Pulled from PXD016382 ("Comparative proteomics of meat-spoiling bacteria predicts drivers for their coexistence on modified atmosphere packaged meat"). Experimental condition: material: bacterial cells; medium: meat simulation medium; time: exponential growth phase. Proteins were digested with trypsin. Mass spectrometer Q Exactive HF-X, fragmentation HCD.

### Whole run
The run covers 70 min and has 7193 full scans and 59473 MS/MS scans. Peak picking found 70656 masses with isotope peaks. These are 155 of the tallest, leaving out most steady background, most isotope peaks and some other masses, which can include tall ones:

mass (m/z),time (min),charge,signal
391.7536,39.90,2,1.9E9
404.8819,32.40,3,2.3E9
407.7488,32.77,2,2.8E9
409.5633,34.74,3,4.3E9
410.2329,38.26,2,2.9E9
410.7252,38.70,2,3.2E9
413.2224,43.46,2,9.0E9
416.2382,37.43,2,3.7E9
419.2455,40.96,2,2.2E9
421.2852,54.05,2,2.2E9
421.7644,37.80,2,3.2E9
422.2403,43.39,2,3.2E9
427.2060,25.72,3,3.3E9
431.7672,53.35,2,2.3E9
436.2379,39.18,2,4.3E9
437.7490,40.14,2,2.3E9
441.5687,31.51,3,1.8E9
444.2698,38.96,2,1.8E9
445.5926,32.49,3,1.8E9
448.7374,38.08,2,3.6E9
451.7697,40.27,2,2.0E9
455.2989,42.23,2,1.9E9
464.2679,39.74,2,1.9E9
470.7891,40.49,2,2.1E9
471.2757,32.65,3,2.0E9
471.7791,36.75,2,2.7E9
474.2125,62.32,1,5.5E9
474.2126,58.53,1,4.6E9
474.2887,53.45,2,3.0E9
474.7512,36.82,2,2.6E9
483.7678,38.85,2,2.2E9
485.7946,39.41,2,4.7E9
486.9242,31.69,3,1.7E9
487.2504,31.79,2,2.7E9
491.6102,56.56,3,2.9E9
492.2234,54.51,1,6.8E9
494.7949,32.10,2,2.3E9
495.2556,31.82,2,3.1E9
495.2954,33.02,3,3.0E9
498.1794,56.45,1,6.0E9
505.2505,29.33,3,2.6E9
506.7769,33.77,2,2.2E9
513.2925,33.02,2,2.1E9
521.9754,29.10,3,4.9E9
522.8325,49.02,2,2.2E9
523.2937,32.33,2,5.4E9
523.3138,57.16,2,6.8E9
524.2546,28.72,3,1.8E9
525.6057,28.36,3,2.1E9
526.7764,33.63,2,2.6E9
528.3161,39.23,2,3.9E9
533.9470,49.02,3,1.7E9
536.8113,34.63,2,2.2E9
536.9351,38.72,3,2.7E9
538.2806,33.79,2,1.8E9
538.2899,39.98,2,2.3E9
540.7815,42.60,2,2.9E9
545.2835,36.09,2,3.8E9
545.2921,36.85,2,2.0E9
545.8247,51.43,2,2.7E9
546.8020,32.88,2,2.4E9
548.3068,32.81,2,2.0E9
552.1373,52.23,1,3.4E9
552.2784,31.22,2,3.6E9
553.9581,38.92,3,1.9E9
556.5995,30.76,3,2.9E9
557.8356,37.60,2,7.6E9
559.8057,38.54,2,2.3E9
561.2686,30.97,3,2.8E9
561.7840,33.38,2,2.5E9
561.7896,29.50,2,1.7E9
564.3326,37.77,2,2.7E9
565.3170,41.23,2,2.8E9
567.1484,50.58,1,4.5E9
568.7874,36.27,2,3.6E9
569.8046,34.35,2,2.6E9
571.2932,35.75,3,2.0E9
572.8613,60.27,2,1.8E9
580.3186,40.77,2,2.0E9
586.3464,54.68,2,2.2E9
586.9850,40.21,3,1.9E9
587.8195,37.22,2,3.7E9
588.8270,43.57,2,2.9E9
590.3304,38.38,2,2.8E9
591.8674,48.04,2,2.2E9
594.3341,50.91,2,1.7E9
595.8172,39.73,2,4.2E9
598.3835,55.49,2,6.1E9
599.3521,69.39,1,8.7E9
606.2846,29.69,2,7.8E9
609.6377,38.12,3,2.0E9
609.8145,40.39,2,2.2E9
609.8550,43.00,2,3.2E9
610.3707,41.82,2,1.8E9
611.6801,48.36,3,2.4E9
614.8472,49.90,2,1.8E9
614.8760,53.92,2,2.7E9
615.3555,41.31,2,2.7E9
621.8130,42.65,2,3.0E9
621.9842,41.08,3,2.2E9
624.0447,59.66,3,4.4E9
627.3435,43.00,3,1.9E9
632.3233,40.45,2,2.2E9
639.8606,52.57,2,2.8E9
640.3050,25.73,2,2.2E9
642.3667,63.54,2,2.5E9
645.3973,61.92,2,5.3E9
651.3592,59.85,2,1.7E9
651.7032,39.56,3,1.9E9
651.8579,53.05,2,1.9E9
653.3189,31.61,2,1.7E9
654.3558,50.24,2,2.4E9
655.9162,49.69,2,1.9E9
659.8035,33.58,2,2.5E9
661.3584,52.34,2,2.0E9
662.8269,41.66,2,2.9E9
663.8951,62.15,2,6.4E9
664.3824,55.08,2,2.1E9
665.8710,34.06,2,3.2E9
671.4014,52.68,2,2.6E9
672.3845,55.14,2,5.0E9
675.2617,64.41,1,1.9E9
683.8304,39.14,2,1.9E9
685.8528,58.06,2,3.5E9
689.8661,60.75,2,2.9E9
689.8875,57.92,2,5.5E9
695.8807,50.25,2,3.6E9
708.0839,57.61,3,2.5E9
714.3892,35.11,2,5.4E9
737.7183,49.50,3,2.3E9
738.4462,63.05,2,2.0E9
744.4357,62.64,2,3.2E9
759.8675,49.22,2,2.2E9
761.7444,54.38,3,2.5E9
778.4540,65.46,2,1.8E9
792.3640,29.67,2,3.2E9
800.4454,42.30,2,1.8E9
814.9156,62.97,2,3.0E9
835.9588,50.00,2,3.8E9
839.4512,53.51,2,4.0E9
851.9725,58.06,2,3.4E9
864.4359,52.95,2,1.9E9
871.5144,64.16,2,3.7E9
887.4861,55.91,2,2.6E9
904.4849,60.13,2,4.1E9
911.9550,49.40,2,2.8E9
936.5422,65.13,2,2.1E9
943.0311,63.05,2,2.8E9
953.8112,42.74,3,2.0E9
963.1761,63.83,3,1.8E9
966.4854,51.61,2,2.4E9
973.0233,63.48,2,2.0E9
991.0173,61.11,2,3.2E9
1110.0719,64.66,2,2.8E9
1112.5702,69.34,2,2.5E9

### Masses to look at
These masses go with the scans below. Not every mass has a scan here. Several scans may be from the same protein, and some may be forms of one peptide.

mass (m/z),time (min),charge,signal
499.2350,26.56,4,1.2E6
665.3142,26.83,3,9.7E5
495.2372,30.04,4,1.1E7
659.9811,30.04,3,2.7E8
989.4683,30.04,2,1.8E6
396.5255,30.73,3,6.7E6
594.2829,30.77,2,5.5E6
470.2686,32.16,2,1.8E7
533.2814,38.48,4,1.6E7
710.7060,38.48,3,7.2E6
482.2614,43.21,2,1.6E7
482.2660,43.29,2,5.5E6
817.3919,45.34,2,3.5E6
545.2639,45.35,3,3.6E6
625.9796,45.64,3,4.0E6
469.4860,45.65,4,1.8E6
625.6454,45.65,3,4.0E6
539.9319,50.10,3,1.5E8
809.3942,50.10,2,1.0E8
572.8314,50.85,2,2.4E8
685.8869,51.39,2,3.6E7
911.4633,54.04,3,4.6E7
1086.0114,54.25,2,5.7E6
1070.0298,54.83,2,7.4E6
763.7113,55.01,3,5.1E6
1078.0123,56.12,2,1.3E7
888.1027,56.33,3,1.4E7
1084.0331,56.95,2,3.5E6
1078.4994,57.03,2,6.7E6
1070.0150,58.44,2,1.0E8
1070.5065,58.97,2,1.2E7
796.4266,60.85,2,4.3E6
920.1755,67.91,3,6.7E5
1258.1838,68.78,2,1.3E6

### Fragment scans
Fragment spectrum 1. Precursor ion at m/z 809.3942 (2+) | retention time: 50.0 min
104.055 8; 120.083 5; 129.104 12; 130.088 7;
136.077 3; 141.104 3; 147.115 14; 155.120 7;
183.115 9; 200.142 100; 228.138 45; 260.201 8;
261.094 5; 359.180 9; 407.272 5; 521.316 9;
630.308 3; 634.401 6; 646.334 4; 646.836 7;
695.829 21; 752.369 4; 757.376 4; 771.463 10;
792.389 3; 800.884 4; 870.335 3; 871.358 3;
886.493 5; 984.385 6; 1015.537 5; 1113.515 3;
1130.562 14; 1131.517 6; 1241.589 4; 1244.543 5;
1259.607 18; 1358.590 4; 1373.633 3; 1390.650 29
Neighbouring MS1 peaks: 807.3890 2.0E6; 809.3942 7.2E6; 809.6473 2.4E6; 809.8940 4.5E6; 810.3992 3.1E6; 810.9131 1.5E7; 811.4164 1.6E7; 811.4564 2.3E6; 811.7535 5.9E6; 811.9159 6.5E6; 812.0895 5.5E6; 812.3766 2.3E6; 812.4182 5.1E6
Ion assignments:
- Imm-M, 104.055
- Imm-F, 120.083
- y1-18, 129.104
- y1-17, 130.088
- y1, 147.115
- a2, 200.142
- b2, 228.138
- y2, 260.201
- internal-ME, 261.094
- b3, 359.180
- y3, 407.272
- y4, 521.316
- y10^2, 630.308
- y5, 634.401
- y11^2, 695.829
- y12^2, 752.369
- y6, 771.463
- precursor-17^2, 800.884
- y7, 886.493
- b8, 984.385
- y8, 1015.537
- y9, 1130.562
- y10-18, 1241.589
- y10, 1259.607
- b11, 1358.590
- y11-17, 1373.633
- y11, 1390.650
Assignment: NIMEDEDHLNFLK (99%)

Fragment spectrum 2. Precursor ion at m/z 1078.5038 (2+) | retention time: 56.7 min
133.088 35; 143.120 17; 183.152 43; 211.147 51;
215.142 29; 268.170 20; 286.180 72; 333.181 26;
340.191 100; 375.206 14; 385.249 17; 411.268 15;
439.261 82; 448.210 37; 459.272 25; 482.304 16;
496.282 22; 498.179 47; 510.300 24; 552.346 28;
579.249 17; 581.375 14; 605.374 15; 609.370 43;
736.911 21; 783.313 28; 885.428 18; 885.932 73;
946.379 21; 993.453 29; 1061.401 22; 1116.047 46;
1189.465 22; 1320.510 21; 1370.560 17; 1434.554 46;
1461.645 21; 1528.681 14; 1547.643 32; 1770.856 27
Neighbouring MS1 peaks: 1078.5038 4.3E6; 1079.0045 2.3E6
Ion assignments:
- a2, 143.120
- b3, 268.170
- y3, 333.181
- internal-PLE, 340.191
- internal-PLEV, 439.261
- y4, 448.210
- a5, 482.304
- b5, 510.300
- internal-PLEVI, 552.346
- y5, 579.249
- a6, 581.375
- b6, 609.370
- y7, 783.313
- y8, 946.379
- y17^2, 993.453
- y9, 1061.401
- y10, 1189.465
- y11, 1320.510
- y12-64, 1370.560
- y12, 1434.554
- y13, 1547.643
Assignment: GIPLEVINMQDYGM(ox)MN(deam)GEK (95%) / GIPLEVINMQDYGMM(ox)N(deam)GEK (5%)
The site of the modification is ambiguous.

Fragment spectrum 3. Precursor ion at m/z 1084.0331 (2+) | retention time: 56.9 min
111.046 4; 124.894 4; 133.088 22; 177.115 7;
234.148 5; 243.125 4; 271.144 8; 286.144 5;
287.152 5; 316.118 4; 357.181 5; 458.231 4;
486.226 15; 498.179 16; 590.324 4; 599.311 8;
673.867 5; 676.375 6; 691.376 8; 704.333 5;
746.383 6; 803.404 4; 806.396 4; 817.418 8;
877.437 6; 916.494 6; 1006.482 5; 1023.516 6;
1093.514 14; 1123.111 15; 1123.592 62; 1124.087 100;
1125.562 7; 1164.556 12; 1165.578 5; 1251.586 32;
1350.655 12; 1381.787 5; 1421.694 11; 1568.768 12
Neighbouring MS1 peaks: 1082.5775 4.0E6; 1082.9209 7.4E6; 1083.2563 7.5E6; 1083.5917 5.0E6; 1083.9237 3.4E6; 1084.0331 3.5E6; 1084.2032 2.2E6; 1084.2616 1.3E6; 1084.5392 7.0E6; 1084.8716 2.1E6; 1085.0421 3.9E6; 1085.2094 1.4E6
Ion assignments:
- y2, 234.148
- b3, 286.144
- internal-DAE, 316.118
- b4, 357.181
- a5, 458.231
- b5, 486.226
- y5, 590.324
- b6, 599.311
- y6, 691.376
- b7, 746.383
- y7, 806.396
- b8, 817.418
- y8, 877.437
- b9, 916.494
- y9, 1006.482
- y10, 1093.514
- y11, 1164.556
- y12, 1251.586
- y13, 1350.655
- y14, 1421.694
- y15, 1568.768
Assignment: GLDAEIFAVSASEADTNLESK (90%)

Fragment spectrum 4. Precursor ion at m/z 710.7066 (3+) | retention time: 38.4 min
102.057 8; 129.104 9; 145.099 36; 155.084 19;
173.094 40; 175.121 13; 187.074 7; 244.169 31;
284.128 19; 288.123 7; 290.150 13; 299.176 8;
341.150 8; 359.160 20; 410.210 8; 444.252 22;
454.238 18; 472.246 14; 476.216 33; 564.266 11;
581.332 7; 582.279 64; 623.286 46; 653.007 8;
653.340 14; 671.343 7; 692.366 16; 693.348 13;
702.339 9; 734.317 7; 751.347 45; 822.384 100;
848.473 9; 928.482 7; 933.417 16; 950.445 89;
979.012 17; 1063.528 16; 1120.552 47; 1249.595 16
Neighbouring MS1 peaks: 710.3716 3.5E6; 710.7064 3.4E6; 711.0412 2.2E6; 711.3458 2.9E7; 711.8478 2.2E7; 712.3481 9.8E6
Ion assignments:
- Imm-E, 102.057
- y1-18, 129.104
- a2, 145.099
- b2-18, 155.084
- b2, 173.094
- y2, 244.169
- y17^3, 653.007
- y17^3+i, 653.340
- y15^2, 848.473
- y16^2, 928.482
- y17^2, 979.012
Assignment: TATC(cam)SALHGYKLENEPIPK at M+1 (60%)

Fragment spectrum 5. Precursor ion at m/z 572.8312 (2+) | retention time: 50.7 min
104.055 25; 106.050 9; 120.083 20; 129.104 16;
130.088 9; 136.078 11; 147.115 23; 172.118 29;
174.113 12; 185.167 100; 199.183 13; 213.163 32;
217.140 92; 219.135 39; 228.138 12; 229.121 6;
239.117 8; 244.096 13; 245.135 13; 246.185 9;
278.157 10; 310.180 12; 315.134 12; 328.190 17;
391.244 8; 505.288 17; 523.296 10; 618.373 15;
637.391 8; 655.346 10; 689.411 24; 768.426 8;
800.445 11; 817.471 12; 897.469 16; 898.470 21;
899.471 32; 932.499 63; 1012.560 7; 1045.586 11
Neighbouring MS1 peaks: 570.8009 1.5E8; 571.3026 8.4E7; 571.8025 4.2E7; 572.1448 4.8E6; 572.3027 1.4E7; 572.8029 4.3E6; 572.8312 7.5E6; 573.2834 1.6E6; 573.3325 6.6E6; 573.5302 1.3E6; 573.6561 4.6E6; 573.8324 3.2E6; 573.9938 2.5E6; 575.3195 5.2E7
Ion assignments:
- Imm-M, 104.055
- y1-18, 129.104
- y1-17, 130.088
- y1, 147.115
- a2, 185.167
- b2, 213.163
- internal-LM-28, 217.140
- internal-LN, 228.138
- internal-LD, 229.121
- internal-DQ, 244.096
- internal-LM, 245.135
- y2, 278.157
- b3-18, 310.180
- internal-DQA, 315.134
- b3, 328.190
- y3, 391.244
- y4, 505.288
- y9^2, 523.296
- y5, 618.373
- y6, 689.411
- y7-17, 800.445
- y7, 817.471
- y8, 932.499
- y9, 1045.586
Assignment: VLDQALNLMK (99%)

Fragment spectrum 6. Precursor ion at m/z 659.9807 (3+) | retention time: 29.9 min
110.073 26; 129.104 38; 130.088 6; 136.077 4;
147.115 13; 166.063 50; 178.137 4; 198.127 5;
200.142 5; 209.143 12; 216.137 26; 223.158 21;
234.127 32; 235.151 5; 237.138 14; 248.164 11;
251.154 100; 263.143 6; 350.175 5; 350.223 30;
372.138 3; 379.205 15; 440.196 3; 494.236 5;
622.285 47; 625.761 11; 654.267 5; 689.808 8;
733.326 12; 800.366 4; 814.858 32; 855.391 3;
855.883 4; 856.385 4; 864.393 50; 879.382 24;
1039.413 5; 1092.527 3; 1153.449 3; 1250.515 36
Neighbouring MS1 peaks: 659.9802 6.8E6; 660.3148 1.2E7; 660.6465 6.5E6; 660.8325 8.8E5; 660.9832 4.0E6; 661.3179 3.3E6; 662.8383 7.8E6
Ion assignments:
- Imm-H, 110.073
- y1-18, 129.104
- y1-17, 130.088
- Imm-Y, 136.077
- y1, 147.115
- internal-SK-18, 198.127
- internal-HV-28, 209.143
- internal-SK, 216.137
- a2, 223.158
- internal-HV, 237.138
- y2, 248.164
- b2, 251.154
- internal-VY, 263.143
- internal-VYS, 350.175
- b3, 350.223
- internal-PNC(cam), 372.138
- y3, 379.205
- y7^2, 440.196
- y4, 494.236
- y15^3, 622.285
- y10^2, 625.761
- y5, 654.267
- y11^2, 689.808
- y12^2, 733.326
- b13^2, 800.366
- y13^2, 814.858
- y14-18^2, 855.391
- y14-17^2, 855.883
- y14-17^2+i, 856.385
- y14^2, 864.393
- y7, 879.382
- y8, 1039.413
- y9, 1153.449
- y10, 1250.515
Assignment: IHVYSKPNC(cam)PQC(cam)DMTK (99%)

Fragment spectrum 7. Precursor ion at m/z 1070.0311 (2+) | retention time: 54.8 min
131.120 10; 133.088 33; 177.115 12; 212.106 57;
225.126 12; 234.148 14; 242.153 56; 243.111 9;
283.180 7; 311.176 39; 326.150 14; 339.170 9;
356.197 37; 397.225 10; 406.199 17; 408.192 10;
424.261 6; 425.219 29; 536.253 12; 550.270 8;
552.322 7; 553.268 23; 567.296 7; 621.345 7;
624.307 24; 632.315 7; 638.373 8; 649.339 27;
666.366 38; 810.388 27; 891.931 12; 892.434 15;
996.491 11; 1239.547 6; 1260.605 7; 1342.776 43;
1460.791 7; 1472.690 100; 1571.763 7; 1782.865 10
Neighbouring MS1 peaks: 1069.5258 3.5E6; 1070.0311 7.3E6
Ion assignments:
- internal-NP, 212.106
- b2-17, 225.126
- y2, 234.148
- b2, 242.153
- internal-QN, 243.111
- internal-PNV, 311.176
- internal-NPN, 326.150
- b3-17, 339.170
- b3, 356.197
- y4, 406.199
- internal-NPNV, 425.219
- b5-17, 550.270
- y5, 553.268
- b5, 567.296
- y6, 624.307
- a6, 638.373
- b6-17, 649.339
- b6, 666.366
- y7, 810.388
- y16^2, 891.931
- y8-17, 892.434
- y9, 996.491
- y11, 1260.605
- y13, 1472.690
- y14, 1571.763
- y16, 1782.865
Assignment: LQNPNVPDTYSVWAFGDSK at M+1 (99%)

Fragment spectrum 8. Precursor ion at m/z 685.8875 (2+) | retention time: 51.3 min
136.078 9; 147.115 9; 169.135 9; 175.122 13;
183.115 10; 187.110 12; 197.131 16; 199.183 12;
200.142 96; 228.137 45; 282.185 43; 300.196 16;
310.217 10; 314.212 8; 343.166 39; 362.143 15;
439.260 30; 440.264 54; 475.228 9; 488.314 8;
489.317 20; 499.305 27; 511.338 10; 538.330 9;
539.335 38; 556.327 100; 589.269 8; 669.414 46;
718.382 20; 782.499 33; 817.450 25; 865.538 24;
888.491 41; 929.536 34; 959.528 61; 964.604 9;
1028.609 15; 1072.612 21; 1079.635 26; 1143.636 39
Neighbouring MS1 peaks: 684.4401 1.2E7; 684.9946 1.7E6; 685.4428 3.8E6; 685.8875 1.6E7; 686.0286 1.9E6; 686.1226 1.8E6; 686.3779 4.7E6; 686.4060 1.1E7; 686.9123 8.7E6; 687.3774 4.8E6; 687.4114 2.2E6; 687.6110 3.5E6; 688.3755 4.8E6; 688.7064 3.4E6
Ion assignments:
- y1, 175.122
- a2, 200.142
- b2, 228.137
- b3, 343.166
- internal-DVM(ox), 362.143
- internal-IDVM(ox), 475.228
- y4, 499.305
- y5, 556.327
- b5, 589.269
- y6, 669.414
- y7, 782.499
- y8-64, 865.538
- y8, 929.536
- y9-64, 964.604
- y9, 1028.609
- y10-64, 1079.635
- y10, 1143.636
Assignment: NIDVM(ox)LLGPQVR (99%)
Probably co-isolated: VSLLAAVNQESIK, charge 2, m/z 686.41; its peaks: y1 147.115, b2 187.110, b3 300.196, y6 718.382, y7 817.450, y8 888.491, y9 959.528, y10 1072.612

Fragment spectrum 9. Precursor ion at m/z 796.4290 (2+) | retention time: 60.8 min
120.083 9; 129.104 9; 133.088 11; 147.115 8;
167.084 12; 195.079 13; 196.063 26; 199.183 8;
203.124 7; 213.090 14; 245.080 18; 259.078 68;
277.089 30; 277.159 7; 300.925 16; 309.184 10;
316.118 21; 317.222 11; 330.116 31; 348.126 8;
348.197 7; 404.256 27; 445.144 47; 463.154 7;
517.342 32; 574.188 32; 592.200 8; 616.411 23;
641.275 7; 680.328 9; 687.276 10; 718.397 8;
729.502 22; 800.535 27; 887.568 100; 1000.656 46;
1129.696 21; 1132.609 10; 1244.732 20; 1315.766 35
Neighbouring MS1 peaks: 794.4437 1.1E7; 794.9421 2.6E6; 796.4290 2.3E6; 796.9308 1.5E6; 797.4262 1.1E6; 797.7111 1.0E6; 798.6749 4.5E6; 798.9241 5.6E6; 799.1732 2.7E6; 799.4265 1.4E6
Ion assignments:
- y1-18, 129.104
- y1, 147.115
- b2-64, 213.090
- internal-DE, 245.080
- b2-18, 259.078
- b2, 277.089
- internal-ADE, 316.118
- y3, 317.222
- b3-18, 330.116
- b3, 348.126
- y4, 404.256
- b4-18, 445.144
- b4, 463.154
- y5, 517.342
- b5-18, 574.188
- b5, 592.200
- y6, 616.411
- b6-18, 687.276
- y7, 729.502
- y8, 800.535
- y9, 887.568
- y10, 1000.656
- y11, 1129.696
- y12, 1244.732
- y13, 1315.766
Assignment: EM(ox)ADELSALVLSGLK (99%)

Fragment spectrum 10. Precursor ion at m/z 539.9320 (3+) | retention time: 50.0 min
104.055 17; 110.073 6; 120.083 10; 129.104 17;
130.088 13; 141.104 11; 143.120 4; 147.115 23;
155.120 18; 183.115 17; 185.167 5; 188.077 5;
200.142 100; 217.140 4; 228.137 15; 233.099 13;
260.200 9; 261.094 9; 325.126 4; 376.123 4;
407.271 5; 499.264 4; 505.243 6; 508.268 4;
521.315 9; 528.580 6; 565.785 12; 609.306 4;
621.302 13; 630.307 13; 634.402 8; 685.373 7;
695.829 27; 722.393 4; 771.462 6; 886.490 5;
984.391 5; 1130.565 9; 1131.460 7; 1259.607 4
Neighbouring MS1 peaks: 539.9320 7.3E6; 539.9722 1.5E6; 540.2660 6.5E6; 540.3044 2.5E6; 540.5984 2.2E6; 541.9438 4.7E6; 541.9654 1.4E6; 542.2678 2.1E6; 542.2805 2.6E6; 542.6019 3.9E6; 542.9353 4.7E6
Same neutral mass as scan 1, at another charge and at about the same time. Shared peaks include scan 1's y4, y5, y6, y7, y9, y10, y10^2 and y11^2.
Ion assignments:
- Imm-M, 104.055
- Imm-H, 110.073
- Imm-F, 120.083
- y1-18, 129.104
- y1-17, 130.088
- y1, 147.115
- a2, 200.142
- b2, 228.137
- internal-ME-28, 233.099
- y2, 260.200
- internal-ME, 261.094
- internal-MED, 376.123
- y3, 407.271
- y8-18^2, 499.264
- y8^2, 508.268
- y4, 521.315
- y9^2, 565.785
- y10-18^2, 621.302
- y10^2, 630.307
- y5, 634.402
- y11^2, 695.829
- y6, 771.462
- y7, 886.490
- b8, 984.391
- y9, 1130.565
- y10, 1259.607
Assignment: NIMEDEDHLNFLK (99%)

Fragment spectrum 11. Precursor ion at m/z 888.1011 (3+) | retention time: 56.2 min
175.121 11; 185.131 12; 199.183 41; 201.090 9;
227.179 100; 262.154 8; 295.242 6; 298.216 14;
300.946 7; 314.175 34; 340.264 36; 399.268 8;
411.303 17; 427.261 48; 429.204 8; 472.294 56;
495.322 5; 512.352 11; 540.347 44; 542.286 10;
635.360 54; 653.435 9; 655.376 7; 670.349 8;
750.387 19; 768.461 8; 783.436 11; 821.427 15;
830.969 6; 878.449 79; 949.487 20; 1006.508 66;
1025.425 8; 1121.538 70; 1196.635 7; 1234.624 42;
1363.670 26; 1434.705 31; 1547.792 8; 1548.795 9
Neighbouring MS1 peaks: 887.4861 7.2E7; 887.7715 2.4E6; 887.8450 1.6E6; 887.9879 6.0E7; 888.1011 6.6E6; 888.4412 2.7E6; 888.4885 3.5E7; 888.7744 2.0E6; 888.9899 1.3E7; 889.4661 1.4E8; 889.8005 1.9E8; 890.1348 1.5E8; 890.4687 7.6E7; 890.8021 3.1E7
Ion assignments: none made
Assignment: no confident match

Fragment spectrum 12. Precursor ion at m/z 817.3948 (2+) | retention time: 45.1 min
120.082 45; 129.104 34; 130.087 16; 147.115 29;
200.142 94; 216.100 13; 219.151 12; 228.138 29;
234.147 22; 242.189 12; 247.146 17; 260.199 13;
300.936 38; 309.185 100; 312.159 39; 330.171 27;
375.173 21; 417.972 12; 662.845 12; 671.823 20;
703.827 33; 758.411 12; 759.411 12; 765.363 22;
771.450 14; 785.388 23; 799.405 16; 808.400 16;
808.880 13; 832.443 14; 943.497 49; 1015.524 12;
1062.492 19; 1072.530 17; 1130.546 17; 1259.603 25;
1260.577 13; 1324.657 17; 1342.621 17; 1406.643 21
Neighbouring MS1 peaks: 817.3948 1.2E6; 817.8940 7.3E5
Relative to scan 10, the neutral mass is about 16.00 Da heavier. Recurring here: that scan's b2, y1, y2, y6, y9 and y10. Moved by the same mass, divided by the ion's charge: scan 10's y11^2 to 703.827.
Ion assignments:
- Imm-F, 120.082
- y1-18, 129.104
- y1-17, 130.087
- y1, 147.115
- a2, 200.142
- b2, 228.138
- y2-18, 242.189
- y2, 260.199
- b3, 375.173
- y11-64^2, 671.823
- y11^2, 703.827
- y6, 771.450
- precursor-64^2, 785.388
- precursor-17^2, 808.880
- y8, 1015.524
- y9, 1130.546
- y10, 1259.603
- y11, 1406.643
Assignment: NIM(ox)EDEDHLNFLK (99%)

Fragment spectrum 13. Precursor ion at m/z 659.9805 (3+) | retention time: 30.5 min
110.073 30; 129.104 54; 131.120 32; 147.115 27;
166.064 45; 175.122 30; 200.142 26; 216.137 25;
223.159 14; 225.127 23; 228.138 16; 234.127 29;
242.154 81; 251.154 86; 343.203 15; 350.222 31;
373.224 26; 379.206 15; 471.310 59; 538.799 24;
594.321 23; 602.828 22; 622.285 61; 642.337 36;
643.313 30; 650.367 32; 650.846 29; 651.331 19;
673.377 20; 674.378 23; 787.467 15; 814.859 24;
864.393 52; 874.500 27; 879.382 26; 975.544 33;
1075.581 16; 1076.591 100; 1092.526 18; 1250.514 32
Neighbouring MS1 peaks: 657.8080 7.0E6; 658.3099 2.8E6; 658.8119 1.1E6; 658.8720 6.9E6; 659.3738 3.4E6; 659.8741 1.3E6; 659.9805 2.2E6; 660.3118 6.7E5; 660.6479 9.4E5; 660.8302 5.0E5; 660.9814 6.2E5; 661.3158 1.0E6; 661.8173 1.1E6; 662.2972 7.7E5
Same precursor as scan 6. The peaks in common include that scan's b3, y1, y3, y7, y10, y13^2, y14^2 and y15^3.
Ion assignments:
- Imm-H, 110.073
- y1-18, 129.104
- y1, 147.115
- a2, 223.159
- b2, 251.154
- b3, 350.222
- y3, 379.206
- y15^3, 622.285
- y13^2, 814.859
- y14^2, 864.393
- y7, 879.382
- y10, 1250.514
Assignment: IHVYSKPNC(cam)PQC(cam)DMTK (90%)
Probably co-isolated: IQTTSLSDPAKR, charge 2, m/z 658.87; its peaks: y1 175.122, b2 242.154, b3 343.203, y4 471.310, y6 673.377, y10 1075.581

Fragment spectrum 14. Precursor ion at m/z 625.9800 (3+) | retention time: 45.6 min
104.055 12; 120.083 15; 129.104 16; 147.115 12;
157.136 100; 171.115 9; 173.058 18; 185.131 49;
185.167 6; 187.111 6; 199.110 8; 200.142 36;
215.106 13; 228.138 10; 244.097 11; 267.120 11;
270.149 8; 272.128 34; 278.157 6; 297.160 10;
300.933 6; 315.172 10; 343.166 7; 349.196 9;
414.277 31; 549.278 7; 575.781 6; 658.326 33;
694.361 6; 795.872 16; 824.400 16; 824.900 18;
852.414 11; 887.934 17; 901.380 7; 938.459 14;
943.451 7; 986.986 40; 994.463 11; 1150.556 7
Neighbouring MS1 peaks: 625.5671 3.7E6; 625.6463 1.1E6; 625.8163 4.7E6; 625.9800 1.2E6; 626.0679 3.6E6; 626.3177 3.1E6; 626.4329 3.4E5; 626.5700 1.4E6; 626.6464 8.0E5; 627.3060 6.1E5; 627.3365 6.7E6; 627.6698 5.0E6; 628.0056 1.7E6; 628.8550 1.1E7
Ion assignments: none made
Assignment: unidentified

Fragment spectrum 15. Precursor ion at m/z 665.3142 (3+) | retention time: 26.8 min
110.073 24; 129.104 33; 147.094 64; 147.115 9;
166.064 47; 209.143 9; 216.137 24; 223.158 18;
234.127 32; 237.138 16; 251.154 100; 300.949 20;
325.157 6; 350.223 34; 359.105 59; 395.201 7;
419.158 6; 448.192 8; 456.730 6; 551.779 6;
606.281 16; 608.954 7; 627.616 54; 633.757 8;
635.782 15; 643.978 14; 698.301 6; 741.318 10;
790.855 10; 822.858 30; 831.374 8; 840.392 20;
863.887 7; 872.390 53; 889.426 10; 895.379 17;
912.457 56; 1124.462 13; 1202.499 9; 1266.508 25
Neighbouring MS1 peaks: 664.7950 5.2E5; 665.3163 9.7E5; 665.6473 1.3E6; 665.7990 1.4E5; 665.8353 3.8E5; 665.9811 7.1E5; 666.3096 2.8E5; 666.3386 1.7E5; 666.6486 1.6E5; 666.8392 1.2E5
Relative to scan 6, the neutral mass is about 16.00 Da heavier. Shared peaks include that scan's b2, b3 and y1. Moved by the same mass, divided by the ion's charge: scan 6's y3 to 395.201, y7 to 895.379, y7^2 to 448.192, y10 to 1266.508, y10^2 to 633.757.
Ion assignments:
- Imm-H, 110.073
- y1-18, 129.104
- y1, 147.115
- a2, 223.158
- b2, 251.154
- b3, 350.223
- y3, 395.201
- y7^2, 448.192
- y15^3, 627.616
- y10^2, 633.757
- precursor-64^3, 643.978
- y12^2, 741.318
- y13-64^2, 790.855
- y13^2, 822.858
- y7-64, 831.374
- y14-64^2, 840.392
- y14^2, 872.390
- y7, 895.379
- y10, 1266.508
Assignment: IHVYSKPNC(cam)PQC(cam)DM(ox)TK (90%)

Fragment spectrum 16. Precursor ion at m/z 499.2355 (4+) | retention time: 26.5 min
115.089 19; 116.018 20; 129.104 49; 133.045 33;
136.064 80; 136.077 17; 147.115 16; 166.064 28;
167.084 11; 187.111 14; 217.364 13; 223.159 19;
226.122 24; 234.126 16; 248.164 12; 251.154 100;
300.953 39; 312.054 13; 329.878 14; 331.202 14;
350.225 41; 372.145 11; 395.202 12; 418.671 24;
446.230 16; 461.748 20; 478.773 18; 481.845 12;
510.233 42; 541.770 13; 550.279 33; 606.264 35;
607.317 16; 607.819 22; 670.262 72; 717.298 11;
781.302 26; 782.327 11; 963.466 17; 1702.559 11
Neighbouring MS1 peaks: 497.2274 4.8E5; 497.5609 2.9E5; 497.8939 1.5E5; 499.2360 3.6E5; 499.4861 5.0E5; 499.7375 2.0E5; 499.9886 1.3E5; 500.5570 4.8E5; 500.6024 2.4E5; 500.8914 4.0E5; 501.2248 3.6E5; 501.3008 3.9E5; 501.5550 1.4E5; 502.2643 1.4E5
Same neutral mass as scan 15, in a different charge state and at about the same time. Shared peaks include scan 15's b2, b3, y1 and y3.
Ion assignments:
- y1-18, 129.104
- Imm-C(cam), 133.045
- Imm-Y, 136.077
- y1, 147.115
- a2, 223.159
- y2, 248.164
- b2, 251.154
- y3-64, 331.202
- b3, 350.225
- y3, 395.202
- y4-64, 446.230
- b8-17^2, 461.748
- y4, 510.233
- b9-17^2, 541.770
- b9^2, 550.279
- y5-64, 606.264
- y5, 670.262
- y6-17, 781.302
Assignment: IHVYSKPNC(cam)PQC(cam)DM(ox)TK (90%)

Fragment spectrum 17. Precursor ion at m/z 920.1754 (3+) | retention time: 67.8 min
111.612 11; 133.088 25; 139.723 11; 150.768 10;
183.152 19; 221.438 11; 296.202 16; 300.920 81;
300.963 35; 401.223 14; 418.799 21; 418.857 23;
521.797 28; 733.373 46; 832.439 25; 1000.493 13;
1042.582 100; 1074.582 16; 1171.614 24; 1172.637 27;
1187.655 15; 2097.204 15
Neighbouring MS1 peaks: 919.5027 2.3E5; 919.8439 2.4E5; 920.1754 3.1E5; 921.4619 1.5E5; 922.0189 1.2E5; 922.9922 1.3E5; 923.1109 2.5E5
Ion assignments:
- internal-VPV, 296.202
- y3, 401.223
- y9^2, 521.797
- y6, 733.373
- y7, 832.439
- y9, 1042.582
- b10, 1074.582
- y10, 1171.614
- b11, 1187.655
Assignment: EKGFMSVPVVLVEGIEPIVGFQPER at M+2 (90%)

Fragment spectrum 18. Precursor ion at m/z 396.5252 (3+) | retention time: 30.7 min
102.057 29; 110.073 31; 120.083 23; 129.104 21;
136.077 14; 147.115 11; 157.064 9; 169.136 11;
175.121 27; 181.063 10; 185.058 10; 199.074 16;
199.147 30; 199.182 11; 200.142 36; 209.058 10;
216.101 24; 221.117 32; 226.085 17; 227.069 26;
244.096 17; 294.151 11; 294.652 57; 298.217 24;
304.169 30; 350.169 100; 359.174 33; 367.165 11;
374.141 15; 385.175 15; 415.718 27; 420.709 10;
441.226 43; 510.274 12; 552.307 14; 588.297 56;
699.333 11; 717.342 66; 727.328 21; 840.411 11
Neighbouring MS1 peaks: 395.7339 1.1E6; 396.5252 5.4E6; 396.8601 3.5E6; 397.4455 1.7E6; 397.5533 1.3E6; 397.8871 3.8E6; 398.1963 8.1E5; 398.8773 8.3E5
Ion assignments:
- Imm-E, 102.057
- Imm-H, 110.073
- Imm-F, 120.083
- y1, 175.121
- a2, 216.101
- y3^2, 221.117
- b2-18, 226.085
- b2-17, 227.069
- b2, 244.096
- y4^2, 294.652
- y2, 304.169
- y5-18^2, 350.169
- y5^2, 359.174
- y6^2, 415.718
- y3, 441.226
- y4, 588.297
- y5-18, 699.333
- y5, 717.342
Assignment: NENIEFHER (99%)

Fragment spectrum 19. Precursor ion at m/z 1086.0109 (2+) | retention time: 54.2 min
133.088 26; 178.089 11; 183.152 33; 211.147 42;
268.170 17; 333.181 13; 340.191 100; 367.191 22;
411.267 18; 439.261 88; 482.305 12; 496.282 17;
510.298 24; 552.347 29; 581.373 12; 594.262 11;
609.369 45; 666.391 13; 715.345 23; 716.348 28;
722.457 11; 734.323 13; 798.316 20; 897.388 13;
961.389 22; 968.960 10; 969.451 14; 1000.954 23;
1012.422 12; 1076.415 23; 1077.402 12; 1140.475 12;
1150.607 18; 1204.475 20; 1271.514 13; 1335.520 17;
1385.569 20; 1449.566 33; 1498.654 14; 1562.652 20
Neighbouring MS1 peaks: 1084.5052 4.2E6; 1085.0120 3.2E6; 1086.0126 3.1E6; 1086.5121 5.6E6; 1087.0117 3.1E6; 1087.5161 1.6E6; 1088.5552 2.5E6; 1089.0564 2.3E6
Compared with scan 2, the neutral mass is about 15.01 Da heavier. The peaks in common include that scan's b3, b5, b6 and y3. Shifted by that mass: scan 2's y5 to 594.262, y7 to 798.316, y8 to 961.389, y9 to 1076.415, y10 to 1204.475.
Ion assignments:
- b3, 268.170
- y3, 333.181
- internal-PLE, 340.191
- internal-PLEV, 439.261
- a5, 482.305
- b5, 510.298
- internal-PLEVI, 552.347
- a6, 581.373
- y5, 594.262
- b6, 609.369
- internal-PLEVIN, 666.391
- b7, 722.457
- y7-64, 734.323
- y7, 798.316
- y8-64, 897.388
- y8, 961.389
- y17-64^2, 968.960
- y17^2, 1000.954
- y9-64, 1012.422
- y9, 1076.415
- y10-64, 1140.475
- y10, 1204.475
- y11-64, 1271.514
- y11, 1335.520
- y12-64, 1385.569
- y12, 1449.566
- y13-64, 1498.654
- y13, 1562.652
Assignment: GIPLEVINMQDYGM(ox)M(ox)NGEK (99%)

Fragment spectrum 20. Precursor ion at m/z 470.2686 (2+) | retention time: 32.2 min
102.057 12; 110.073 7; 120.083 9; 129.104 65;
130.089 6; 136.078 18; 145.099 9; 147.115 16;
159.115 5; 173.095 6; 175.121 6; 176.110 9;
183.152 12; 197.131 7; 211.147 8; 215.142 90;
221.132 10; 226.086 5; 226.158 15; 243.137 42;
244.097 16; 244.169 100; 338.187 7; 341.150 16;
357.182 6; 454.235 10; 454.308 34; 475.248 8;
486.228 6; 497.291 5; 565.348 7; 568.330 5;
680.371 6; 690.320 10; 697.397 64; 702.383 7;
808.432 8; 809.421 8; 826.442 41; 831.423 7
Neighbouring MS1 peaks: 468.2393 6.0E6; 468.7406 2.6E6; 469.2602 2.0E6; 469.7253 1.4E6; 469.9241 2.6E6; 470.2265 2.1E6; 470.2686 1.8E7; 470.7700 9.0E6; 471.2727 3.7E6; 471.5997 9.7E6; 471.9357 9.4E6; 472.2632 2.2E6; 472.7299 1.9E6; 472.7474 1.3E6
Ion assignments:
- Imm-E, 102.057
- y1-18, 129.104
- y1-17, 130.089
- y1, 147.115
- internal-PI-28, 183.152
- internal-PI, 211.147
- a2, 215.142
- internal-EN-18, 226.086
- y2-18, 226.158
- b2, 243.137
- internal-EN, 244.097
- y2, 244.169
- internal-NEP, 341.150
- b3, 357.182
- internal-NEPI, 454.235
- y4, 454.308
- b4, 486.228
- y5-18, 565.348
- y6-17, 680.371
- y6, 697.397
- y7-18, 808.432
- y7-17, 809.421
- y7, 826.442
Assignment: LENEPIPK (99%)

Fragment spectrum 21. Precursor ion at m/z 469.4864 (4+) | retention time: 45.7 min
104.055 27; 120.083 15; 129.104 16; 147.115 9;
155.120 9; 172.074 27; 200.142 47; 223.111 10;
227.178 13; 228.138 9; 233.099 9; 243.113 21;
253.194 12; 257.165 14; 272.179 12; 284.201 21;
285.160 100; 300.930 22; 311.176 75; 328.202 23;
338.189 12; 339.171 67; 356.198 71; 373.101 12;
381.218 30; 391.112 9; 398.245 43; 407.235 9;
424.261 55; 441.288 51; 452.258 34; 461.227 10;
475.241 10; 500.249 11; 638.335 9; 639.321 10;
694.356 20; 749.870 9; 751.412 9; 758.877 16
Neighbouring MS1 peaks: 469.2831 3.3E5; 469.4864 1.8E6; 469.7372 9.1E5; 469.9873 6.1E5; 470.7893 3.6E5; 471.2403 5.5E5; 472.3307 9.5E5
Compared with scan 10, this peptide measures about 257.14 Da heavier. Shared peaks include scan 10's b2 and y1. Moved by the same mass, divided by the ion's charge: that scan's y9^2 to 694.356 (y11^2 here), y10^2 to 758.877 (y12^2 here).
Ion assignments:
- Imm-M, 104.055
- Imm-F, 120.083
- y1, 147.115
- a2, 200.142
- b2, 228.138
- y6-17^2, 381.218
- y11^2, 694.356
- y12-18^2, 749.870
- y12^2, 758.877
Assignment: NIMEDEDHLNFLKEK (90%)

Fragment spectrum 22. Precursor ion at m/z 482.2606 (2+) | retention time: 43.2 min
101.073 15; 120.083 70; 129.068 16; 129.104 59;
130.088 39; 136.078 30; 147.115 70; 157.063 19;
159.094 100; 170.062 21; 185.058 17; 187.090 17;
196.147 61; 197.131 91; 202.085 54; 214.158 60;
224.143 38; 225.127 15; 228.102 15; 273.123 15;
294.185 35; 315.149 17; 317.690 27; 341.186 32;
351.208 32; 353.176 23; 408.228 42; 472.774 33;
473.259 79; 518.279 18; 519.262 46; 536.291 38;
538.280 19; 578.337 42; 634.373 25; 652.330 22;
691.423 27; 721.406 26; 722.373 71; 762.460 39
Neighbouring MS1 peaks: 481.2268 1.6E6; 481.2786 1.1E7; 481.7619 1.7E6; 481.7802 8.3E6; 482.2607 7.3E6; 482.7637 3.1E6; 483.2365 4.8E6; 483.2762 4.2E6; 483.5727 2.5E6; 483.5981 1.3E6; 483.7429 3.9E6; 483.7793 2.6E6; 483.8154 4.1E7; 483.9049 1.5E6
Ion assignments:
- a1, 101.073
- Imm-F, 120.083
- y1-18, 129.104
- y1-17, 130.088
- y1, 147.115
- Imm-W, 159.094
- a2, 214.158
- b2-18, 224.143
- b2-17, 225.127
- y2, 294.185
- internal-WQ, 315.149
- y5-17^2, 353.176
- y3, 408.228
- precursor-18^2, 473.259
- y4-18, 518.279
- y4-17, 519.262
- y4, 536.291
- b4-18, 538.280
- b5-18, 652.330
- y5, 722.373
Assignment: QLWQNFK (99%)

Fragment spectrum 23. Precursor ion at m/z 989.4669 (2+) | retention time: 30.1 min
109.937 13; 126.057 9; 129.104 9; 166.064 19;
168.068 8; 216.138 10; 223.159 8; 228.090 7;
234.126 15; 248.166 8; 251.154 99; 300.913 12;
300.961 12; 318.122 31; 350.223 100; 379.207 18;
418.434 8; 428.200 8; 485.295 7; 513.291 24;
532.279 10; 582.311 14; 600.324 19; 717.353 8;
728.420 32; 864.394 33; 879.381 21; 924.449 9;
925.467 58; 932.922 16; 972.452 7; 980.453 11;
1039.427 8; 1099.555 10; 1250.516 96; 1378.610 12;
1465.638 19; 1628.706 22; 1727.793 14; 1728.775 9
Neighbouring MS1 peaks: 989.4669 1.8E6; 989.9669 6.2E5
Same neutral mass as scan 13, at another charge and at about the same time. Shared peaks include scan 13's b2, b3, y3, y7, y10 and y14^2.
Ion assignments:
- y1-18, 129.104
- internal-SK, 216.138
- a2, 223.159
- y2, 248.166
- b2, 251.154
- b3, 350.223
- y3, 379.207
- a4, 485.295
- b4, 513.291
- b5-18, 582.311
- b5, 600.324
- b6, 728.420
- y14^2, 864.394
- y7, 879.381
- y15^2, 932.922
- precursor-18^2, 980.453
- b9, 1099.555
- y10, 1250.516
- y11, 1378.610
- y12, 1465.638
- y13, 1628.706
- y14, 1727.793
Assignment: IHVYSKPNC(cam)PQC(cam)DMTK (99%)

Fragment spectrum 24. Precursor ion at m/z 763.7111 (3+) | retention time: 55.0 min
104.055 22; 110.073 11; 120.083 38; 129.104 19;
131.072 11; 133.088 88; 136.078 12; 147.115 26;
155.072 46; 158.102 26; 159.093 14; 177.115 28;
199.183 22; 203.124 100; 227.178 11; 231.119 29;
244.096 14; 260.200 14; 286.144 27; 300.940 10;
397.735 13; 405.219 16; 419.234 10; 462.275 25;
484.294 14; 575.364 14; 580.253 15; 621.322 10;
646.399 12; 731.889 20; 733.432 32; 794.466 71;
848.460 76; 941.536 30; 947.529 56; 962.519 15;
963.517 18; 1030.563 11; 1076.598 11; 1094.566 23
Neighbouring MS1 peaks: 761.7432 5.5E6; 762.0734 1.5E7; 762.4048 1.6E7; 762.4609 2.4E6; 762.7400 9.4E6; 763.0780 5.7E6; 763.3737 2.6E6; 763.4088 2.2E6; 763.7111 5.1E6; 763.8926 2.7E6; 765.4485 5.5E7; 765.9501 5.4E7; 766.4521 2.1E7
Ion assignments:
- Imm-M, 104.055
- Imm-H, 110.073
- Imm-F, 120.083
- y1-18, 129.104
- y1, 147.115
- Imm-W, 159.093
- a2, 203.124
- b2, 231.119
- y2, 260.200
- y7^2, 397.735
- y4, 484.294
- y7, 794.466
- y8, 941.536
Assignment: MVSNENEWNELFPNVHSLK at M+2 (85%)

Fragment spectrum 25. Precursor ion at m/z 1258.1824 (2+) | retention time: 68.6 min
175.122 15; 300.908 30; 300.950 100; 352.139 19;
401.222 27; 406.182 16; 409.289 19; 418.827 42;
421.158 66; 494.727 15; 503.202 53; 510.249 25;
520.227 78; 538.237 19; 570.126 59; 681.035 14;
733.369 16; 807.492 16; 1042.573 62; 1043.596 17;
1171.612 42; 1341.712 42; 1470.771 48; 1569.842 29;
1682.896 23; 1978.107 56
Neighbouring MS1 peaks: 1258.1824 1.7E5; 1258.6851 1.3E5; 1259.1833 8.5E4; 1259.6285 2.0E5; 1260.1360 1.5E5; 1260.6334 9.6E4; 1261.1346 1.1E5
Ion assignments:
- y1, 175.122
- b3, 352.139
- y3, 401.222
- b4-18, 421.158
- b5-18, 520.227
- b5, 538.237
- y6, 733.369
- y9, 1042.573
- y10, 1171.612
- y12, 1341.712
- y13, 1470.771
- y14, 1569.842
- y15, 1682.896
- y18, 1978.107
Assignment: GFM(ox)SVPVVLVEGIEPIVGFQPER (90%)

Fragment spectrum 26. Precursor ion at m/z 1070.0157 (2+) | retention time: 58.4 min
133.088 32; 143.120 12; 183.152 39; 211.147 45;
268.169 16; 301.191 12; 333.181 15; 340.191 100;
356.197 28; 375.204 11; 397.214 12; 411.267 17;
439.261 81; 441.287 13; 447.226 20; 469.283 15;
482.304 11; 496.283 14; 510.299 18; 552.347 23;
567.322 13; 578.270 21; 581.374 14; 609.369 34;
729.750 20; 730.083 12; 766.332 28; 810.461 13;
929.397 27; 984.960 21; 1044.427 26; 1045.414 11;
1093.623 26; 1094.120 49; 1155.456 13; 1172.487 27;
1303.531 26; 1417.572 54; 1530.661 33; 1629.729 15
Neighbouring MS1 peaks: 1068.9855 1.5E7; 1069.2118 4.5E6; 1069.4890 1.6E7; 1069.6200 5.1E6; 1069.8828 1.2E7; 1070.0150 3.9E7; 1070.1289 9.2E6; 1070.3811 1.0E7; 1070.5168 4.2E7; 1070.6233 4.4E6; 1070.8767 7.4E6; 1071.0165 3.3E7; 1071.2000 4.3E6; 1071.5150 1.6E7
Compared with scan 19, the neutral mass is about 31.99 Da lighter. Shared peaks include that scan's b3, b5, b6 and y3. Moved by the same mass: that scan's y7 to 766.332, y8 to 929.397, y9 to 1044.427, y10 to 1172.487, y11 to 1303.531.
Ion assignments:
- a2, 143.120
- b3, 268.169
- y3, 333.181
- internal-PLE, 340.191
- internal-PLEV, 439.261
- y4, 447.226
- a5, 482.304
- b5, 510.299
- internal-PLEVI, 552.347
- y5, 578.270
- a6, 581.374
- b6, 609.369
- y7, 766.332
- y8, 929.397
- y17^2, 984.960
- y9, 1044.427
- y10-17, 1155.456
- y10, 1172.487
- y11, 1303.531
- y12, 1417.572
- y13, 1530.661
- y14, 1629.729
Assignment: GIPLEVINMQDYGMMNGEK (98%)

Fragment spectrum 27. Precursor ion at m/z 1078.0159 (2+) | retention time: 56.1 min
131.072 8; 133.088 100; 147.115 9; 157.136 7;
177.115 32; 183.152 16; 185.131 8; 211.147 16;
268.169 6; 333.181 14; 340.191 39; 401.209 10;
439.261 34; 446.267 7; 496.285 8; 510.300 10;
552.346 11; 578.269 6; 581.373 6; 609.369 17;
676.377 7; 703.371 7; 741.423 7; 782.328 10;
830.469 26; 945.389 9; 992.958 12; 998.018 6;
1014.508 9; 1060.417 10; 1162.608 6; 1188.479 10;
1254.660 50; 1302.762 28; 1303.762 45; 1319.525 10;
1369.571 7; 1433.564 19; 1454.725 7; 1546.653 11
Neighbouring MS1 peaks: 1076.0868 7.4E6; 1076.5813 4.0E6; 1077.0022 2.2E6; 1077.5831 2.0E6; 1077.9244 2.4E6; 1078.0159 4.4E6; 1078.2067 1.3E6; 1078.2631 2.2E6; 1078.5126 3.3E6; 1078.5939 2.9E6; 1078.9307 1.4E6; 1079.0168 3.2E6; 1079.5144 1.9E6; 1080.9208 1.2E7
Relative to scan 19, the neutral mass is about 15.99 Da lighter. The peaks in common include that scan's b3, b5, b6 and y3. Moved by the same mass: that scan's y5 to 578.269, y7 to 782.328, y8 to 945.389, y9 to 1060.417, y10 to 1188.479.
Ion assignments:
- y1, 147.115
- b3, 268.169
- y3, 333.181
- internal-PLE, 340.191
- internal-PLEV, 439.261
- b5, 510.300
- internal-PLEVI, 552.346
- y5, 578.269
- a6, 581.373
- b6, 609.369
- y7, 782.328
- y8, 945.389
- y17^2, 992.958
- y9, 1060.417
- y10, 1188.479
- y11, 1319.525
- y12-64, 1369.571
- y12, 1433.564
- y13, 1546.653
Assignment: GIPLEVINMQDYGM(ox)MNGEK (95%)

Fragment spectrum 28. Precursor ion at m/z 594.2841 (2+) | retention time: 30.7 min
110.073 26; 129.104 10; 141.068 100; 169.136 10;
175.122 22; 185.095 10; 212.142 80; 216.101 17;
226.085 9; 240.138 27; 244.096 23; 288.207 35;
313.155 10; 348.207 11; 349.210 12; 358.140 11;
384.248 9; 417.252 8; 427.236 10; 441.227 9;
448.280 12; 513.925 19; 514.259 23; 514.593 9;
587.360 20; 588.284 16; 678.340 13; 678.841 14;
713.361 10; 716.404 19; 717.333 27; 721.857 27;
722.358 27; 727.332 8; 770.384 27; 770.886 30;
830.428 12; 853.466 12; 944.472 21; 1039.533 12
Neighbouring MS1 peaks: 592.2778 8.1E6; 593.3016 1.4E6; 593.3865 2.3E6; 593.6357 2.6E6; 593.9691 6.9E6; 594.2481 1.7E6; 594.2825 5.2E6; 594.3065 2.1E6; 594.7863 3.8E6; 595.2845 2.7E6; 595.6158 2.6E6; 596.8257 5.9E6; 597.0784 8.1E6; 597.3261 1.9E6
Same neutral mass as scan 18, at another charge and at about the same time. Recurring here: that scan's b2, y1 and y3.
Ion assignments:
- Imm-H, 110.073
- y1, 175.122
- a2, 216.101
- b2-18, 226.085
- b2, 244.096
- b3, 358.140
- y3, 441.227
- y6, 830.428
- y7, 944.472
Assignment: NENIEFHER (99%)

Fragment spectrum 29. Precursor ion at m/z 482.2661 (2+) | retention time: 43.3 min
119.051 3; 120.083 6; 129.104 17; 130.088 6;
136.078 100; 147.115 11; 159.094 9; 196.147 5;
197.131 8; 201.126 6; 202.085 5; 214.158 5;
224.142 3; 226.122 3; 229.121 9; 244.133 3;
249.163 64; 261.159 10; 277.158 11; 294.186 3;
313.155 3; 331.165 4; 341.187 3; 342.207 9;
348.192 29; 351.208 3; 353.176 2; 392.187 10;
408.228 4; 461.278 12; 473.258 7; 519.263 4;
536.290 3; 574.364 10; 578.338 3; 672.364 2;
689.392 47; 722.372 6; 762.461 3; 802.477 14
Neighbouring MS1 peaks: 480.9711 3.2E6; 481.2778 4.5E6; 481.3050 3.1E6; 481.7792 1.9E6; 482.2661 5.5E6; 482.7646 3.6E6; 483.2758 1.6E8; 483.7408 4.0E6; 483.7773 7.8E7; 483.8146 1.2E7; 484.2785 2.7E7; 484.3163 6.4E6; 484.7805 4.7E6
Same precursor as scan 22 and at about the same time. The peaks in common include scan 22's y1, y2, y3, y4 and y5.
Ion assignments:
- Imm-F, 120.083
- y1-18, 129.104
- y1-17, 130.088
- y1, 147.115
- Imm-W, 159.094
- a2, 214.158
- b2-18, 224.142
- y2-17, 277.158
- y2, 294.186
- y5-17^2, 353.176
- y3, 408.228
- precursor-18^2, 473.258
- y4-17, 519.263
- y4, 536.290
- y5, 722.372
Assignment: QLWQNFK (90%)

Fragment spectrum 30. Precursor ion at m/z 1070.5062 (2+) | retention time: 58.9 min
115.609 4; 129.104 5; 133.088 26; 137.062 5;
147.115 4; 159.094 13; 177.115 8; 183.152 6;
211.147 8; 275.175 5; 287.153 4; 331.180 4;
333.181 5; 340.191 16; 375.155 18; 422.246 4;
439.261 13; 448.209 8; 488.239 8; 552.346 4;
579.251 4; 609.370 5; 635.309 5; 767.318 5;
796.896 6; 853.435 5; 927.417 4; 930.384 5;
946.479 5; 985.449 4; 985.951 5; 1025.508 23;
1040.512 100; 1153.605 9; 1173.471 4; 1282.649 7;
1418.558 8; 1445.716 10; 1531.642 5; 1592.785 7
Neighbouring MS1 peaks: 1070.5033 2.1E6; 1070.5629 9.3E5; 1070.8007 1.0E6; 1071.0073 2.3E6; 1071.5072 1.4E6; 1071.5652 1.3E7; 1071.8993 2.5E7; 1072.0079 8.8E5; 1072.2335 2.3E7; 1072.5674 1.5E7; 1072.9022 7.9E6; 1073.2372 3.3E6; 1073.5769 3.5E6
Compared with scan 26, this peptide measures about 0.98 Da heavier. The peaks in common include that scan's b6 and y3. Shifted by that mass: that scan's y4 to 448.209, y5 to 579.251, y7 to 767.318, y8 to 930.384, y10 to 1173.471.
Ion assignments:
- y1-18, 129.104
- y1, 147.115
- y3, 333.181
- y4, 448.209
- y5, 579.251
- b6, 609.370
- y7, 767.318
- y8, 930.384
- y17^2, 985.449
- y17^2+i, 985.951
- y10, 1173.471
- y12, 1418.558
- y13, 1531.642
Assignment: GIPLEVINMQDYGMMN(deam)GEK (90%)

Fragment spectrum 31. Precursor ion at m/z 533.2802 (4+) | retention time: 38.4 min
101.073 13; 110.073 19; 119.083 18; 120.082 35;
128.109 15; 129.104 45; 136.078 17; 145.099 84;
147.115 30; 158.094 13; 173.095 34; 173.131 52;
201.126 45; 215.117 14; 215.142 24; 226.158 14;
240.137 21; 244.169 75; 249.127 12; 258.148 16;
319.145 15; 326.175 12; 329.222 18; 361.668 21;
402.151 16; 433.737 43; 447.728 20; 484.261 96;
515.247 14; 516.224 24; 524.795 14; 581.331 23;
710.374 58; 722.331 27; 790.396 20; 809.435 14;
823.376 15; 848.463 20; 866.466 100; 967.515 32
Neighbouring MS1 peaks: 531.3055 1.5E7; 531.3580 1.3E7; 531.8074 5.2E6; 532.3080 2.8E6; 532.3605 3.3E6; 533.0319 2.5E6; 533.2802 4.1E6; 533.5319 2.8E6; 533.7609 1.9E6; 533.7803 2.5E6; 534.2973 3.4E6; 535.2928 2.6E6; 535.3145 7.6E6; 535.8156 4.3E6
Ion assignments:
- Imm-H, 110.073
- Imm-Y, 136.078
- a2, 145.099
- y1, 147.115
- b2, 173.095
- y2, 244.169
- y15^2, 848.463
Assignment: TATC(cam)SALHGYKLENEPIPK at M+1 (45%)

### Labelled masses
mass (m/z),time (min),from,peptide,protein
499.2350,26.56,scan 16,IHVYSKPNC(cam)PQC(cam)DM(ox)TK,NrdH-redoxin (A0A2R7ZU28)
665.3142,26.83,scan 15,IHVYSKPNC(cam)PQC(cam)DM(ox)TK,NrdH-redoxin (A0A2R7ZU28)
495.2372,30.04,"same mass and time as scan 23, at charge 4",IHVYSKPNC(cam)PQC(cam)DMTK,NrdH-redoxin (A0A2R7ZU28)
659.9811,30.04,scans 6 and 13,IHVYSKPNC(cam)PQC(cam)DMTK,NrdH-redoxin (A0A2R7ZU28)
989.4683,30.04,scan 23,IHVYSKPNC(cam)PQC(cam)DMTK,NrdH-redoxin (A0A2R7ZU28)
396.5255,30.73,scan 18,NENIEFHER,NrdH-redoxin (A0A2R7ZU28)
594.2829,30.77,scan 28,NENIEFHER,NrdH-redoxin (A0A2R7ZU28)
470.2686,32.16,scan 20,LENEPIPK,ASCH domain-containing protein (A0A4R9CJ67)
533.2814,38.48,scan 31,TATC(cam)SALHGYKLENEPIPK at M+1 (only a guess),"ASCH domain-containing protein (A0A4R9CJ67), if the peptide is right"
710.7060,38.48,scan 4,TATC(cam)SALHGYKLENEPIPK at M+1 (uncertain),"ASCH domain-containing protein (A0A4R9CJ67), if the peptide is right"
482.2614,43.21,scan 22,QLWQNFK,ASCH domain-containing protein (A0A4R9CJ67)
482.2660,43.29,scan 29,QLWQNFK,ASCH domain-containing protein (A0A4R9CJ67)
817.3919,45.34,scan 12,NIM(ox)EDEDHLNFLK,NrdH-redoxin (A0A2R7ZU28)
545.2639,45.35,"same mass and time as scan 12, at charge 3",NIM(ox)EDEDHLNFLK,NrdH-redoxin (A0A2R7ZU28)
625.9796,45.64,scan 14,not assigned,-
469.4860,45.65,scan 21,NIMEDEDHLNFLKEK,NrdH-redoxin (A0A2R7ZU28)
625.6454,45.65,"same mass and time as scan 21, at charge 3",NIMEDEDHLNFLKEK,NrdH-redoxin (A0A2R7ZU28)
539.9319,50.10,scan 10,NIMEDEDHLNFLK,NrdH-redoxin (A0A2R7ZU28)
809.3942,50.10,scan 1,NIMEDEDHLNFLK,NrdH-redoxin (A0A2R7ZU28)
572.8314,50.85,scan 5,VLDQALNLMK,PTS sugar transporter subunit IIB (A0A5F0MI38)
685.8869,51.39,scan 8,NIDVM(ox)LLGPQVR,PTS sugar transporter subunit IIB (A0A5F0MI38)
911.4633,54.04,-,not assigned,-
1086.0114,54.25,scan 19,GIPLEVINMQDYGM(ox)M(ox)NGEK,PTS sugar transporter subunit IIB (A0A5F0MI38)
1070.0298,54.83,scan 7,LQNPNVPDTYSVWAFGDSK at M+1,ASCH domain-containing protein (A0A4R9CJ67)
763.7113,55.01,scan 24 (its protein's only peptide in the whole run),MVSNENEWNELFPNVHSLK at M+2,Shikimate kinase (A0A2R8A3Y7) (rests on one peptide)
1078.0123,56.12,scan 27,GIPLEVINMQDYGM(ox)MNGEK,PTS sugar transporter subunit IIB (A0A5F0MI38)
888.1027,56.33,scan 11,not assigned,-
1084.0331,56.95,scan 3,GLDAEIFAVSASEADTNLESK,PTS sugar transporter subunit IIB (A0A5F0MI38)
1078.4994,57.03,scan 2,GIPLEVINMQDYGM(ox)MN(deam)GEK (site uncertain),PTS sugar transporter subunit IIB (A0A5F0MI38)
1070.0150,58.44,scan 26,GIPLEVINMQDYGMMNGEK,PTS sugar transporter subunit IIB (A0A5F0MI38)
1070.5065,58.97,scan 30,GIPLEVINMQDYGMMN(deam)GEK,PTS sugar transporter subunit IIB (A0A5F0MI38)
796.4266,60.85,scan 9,EM(ox)ADELSALVLSGLK,ASCH domain-containing protein (A0A4R9CJ67)
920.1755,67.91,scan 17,EKGFMSVPVVLVEGIEPIVGFQPER at M+2,NrdH-redoxin (A0A2R7ZU28)
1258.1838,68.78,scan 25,GFM(ox)SVPVVLVEGIEPIVGFQPER,NrdH-redoxin (A0A2R7ZU28)

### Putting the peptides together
- Scans 1, 6, 10, 12, 13, 15, 16, 17, 18, 21, 23, 25 and 28: 6 peptides of NrdH-redoxin (CKN69_03925, A0A2R7ZU28). These scans cover residues 4-19 and 24-70 of its 77 residues.
- Scans 2, 3, 5, 8, 19, 26, 27 and 30: 4 peptides of PTS sugar transporter subunit IIB (CKN69_01825, A0A5F0MI38). These scans cover residues 31-63 and 77-105 of its 105 residues.
- Scans 7, 9, 20, 22 and 29: 4 peptides of ASCH domain-containing protein (CKN69_06835, A0A4R9CJ67). These scans cover residues 8-48 and 60-67 of its 152 residues. Scans 4 and 31 may belong here too.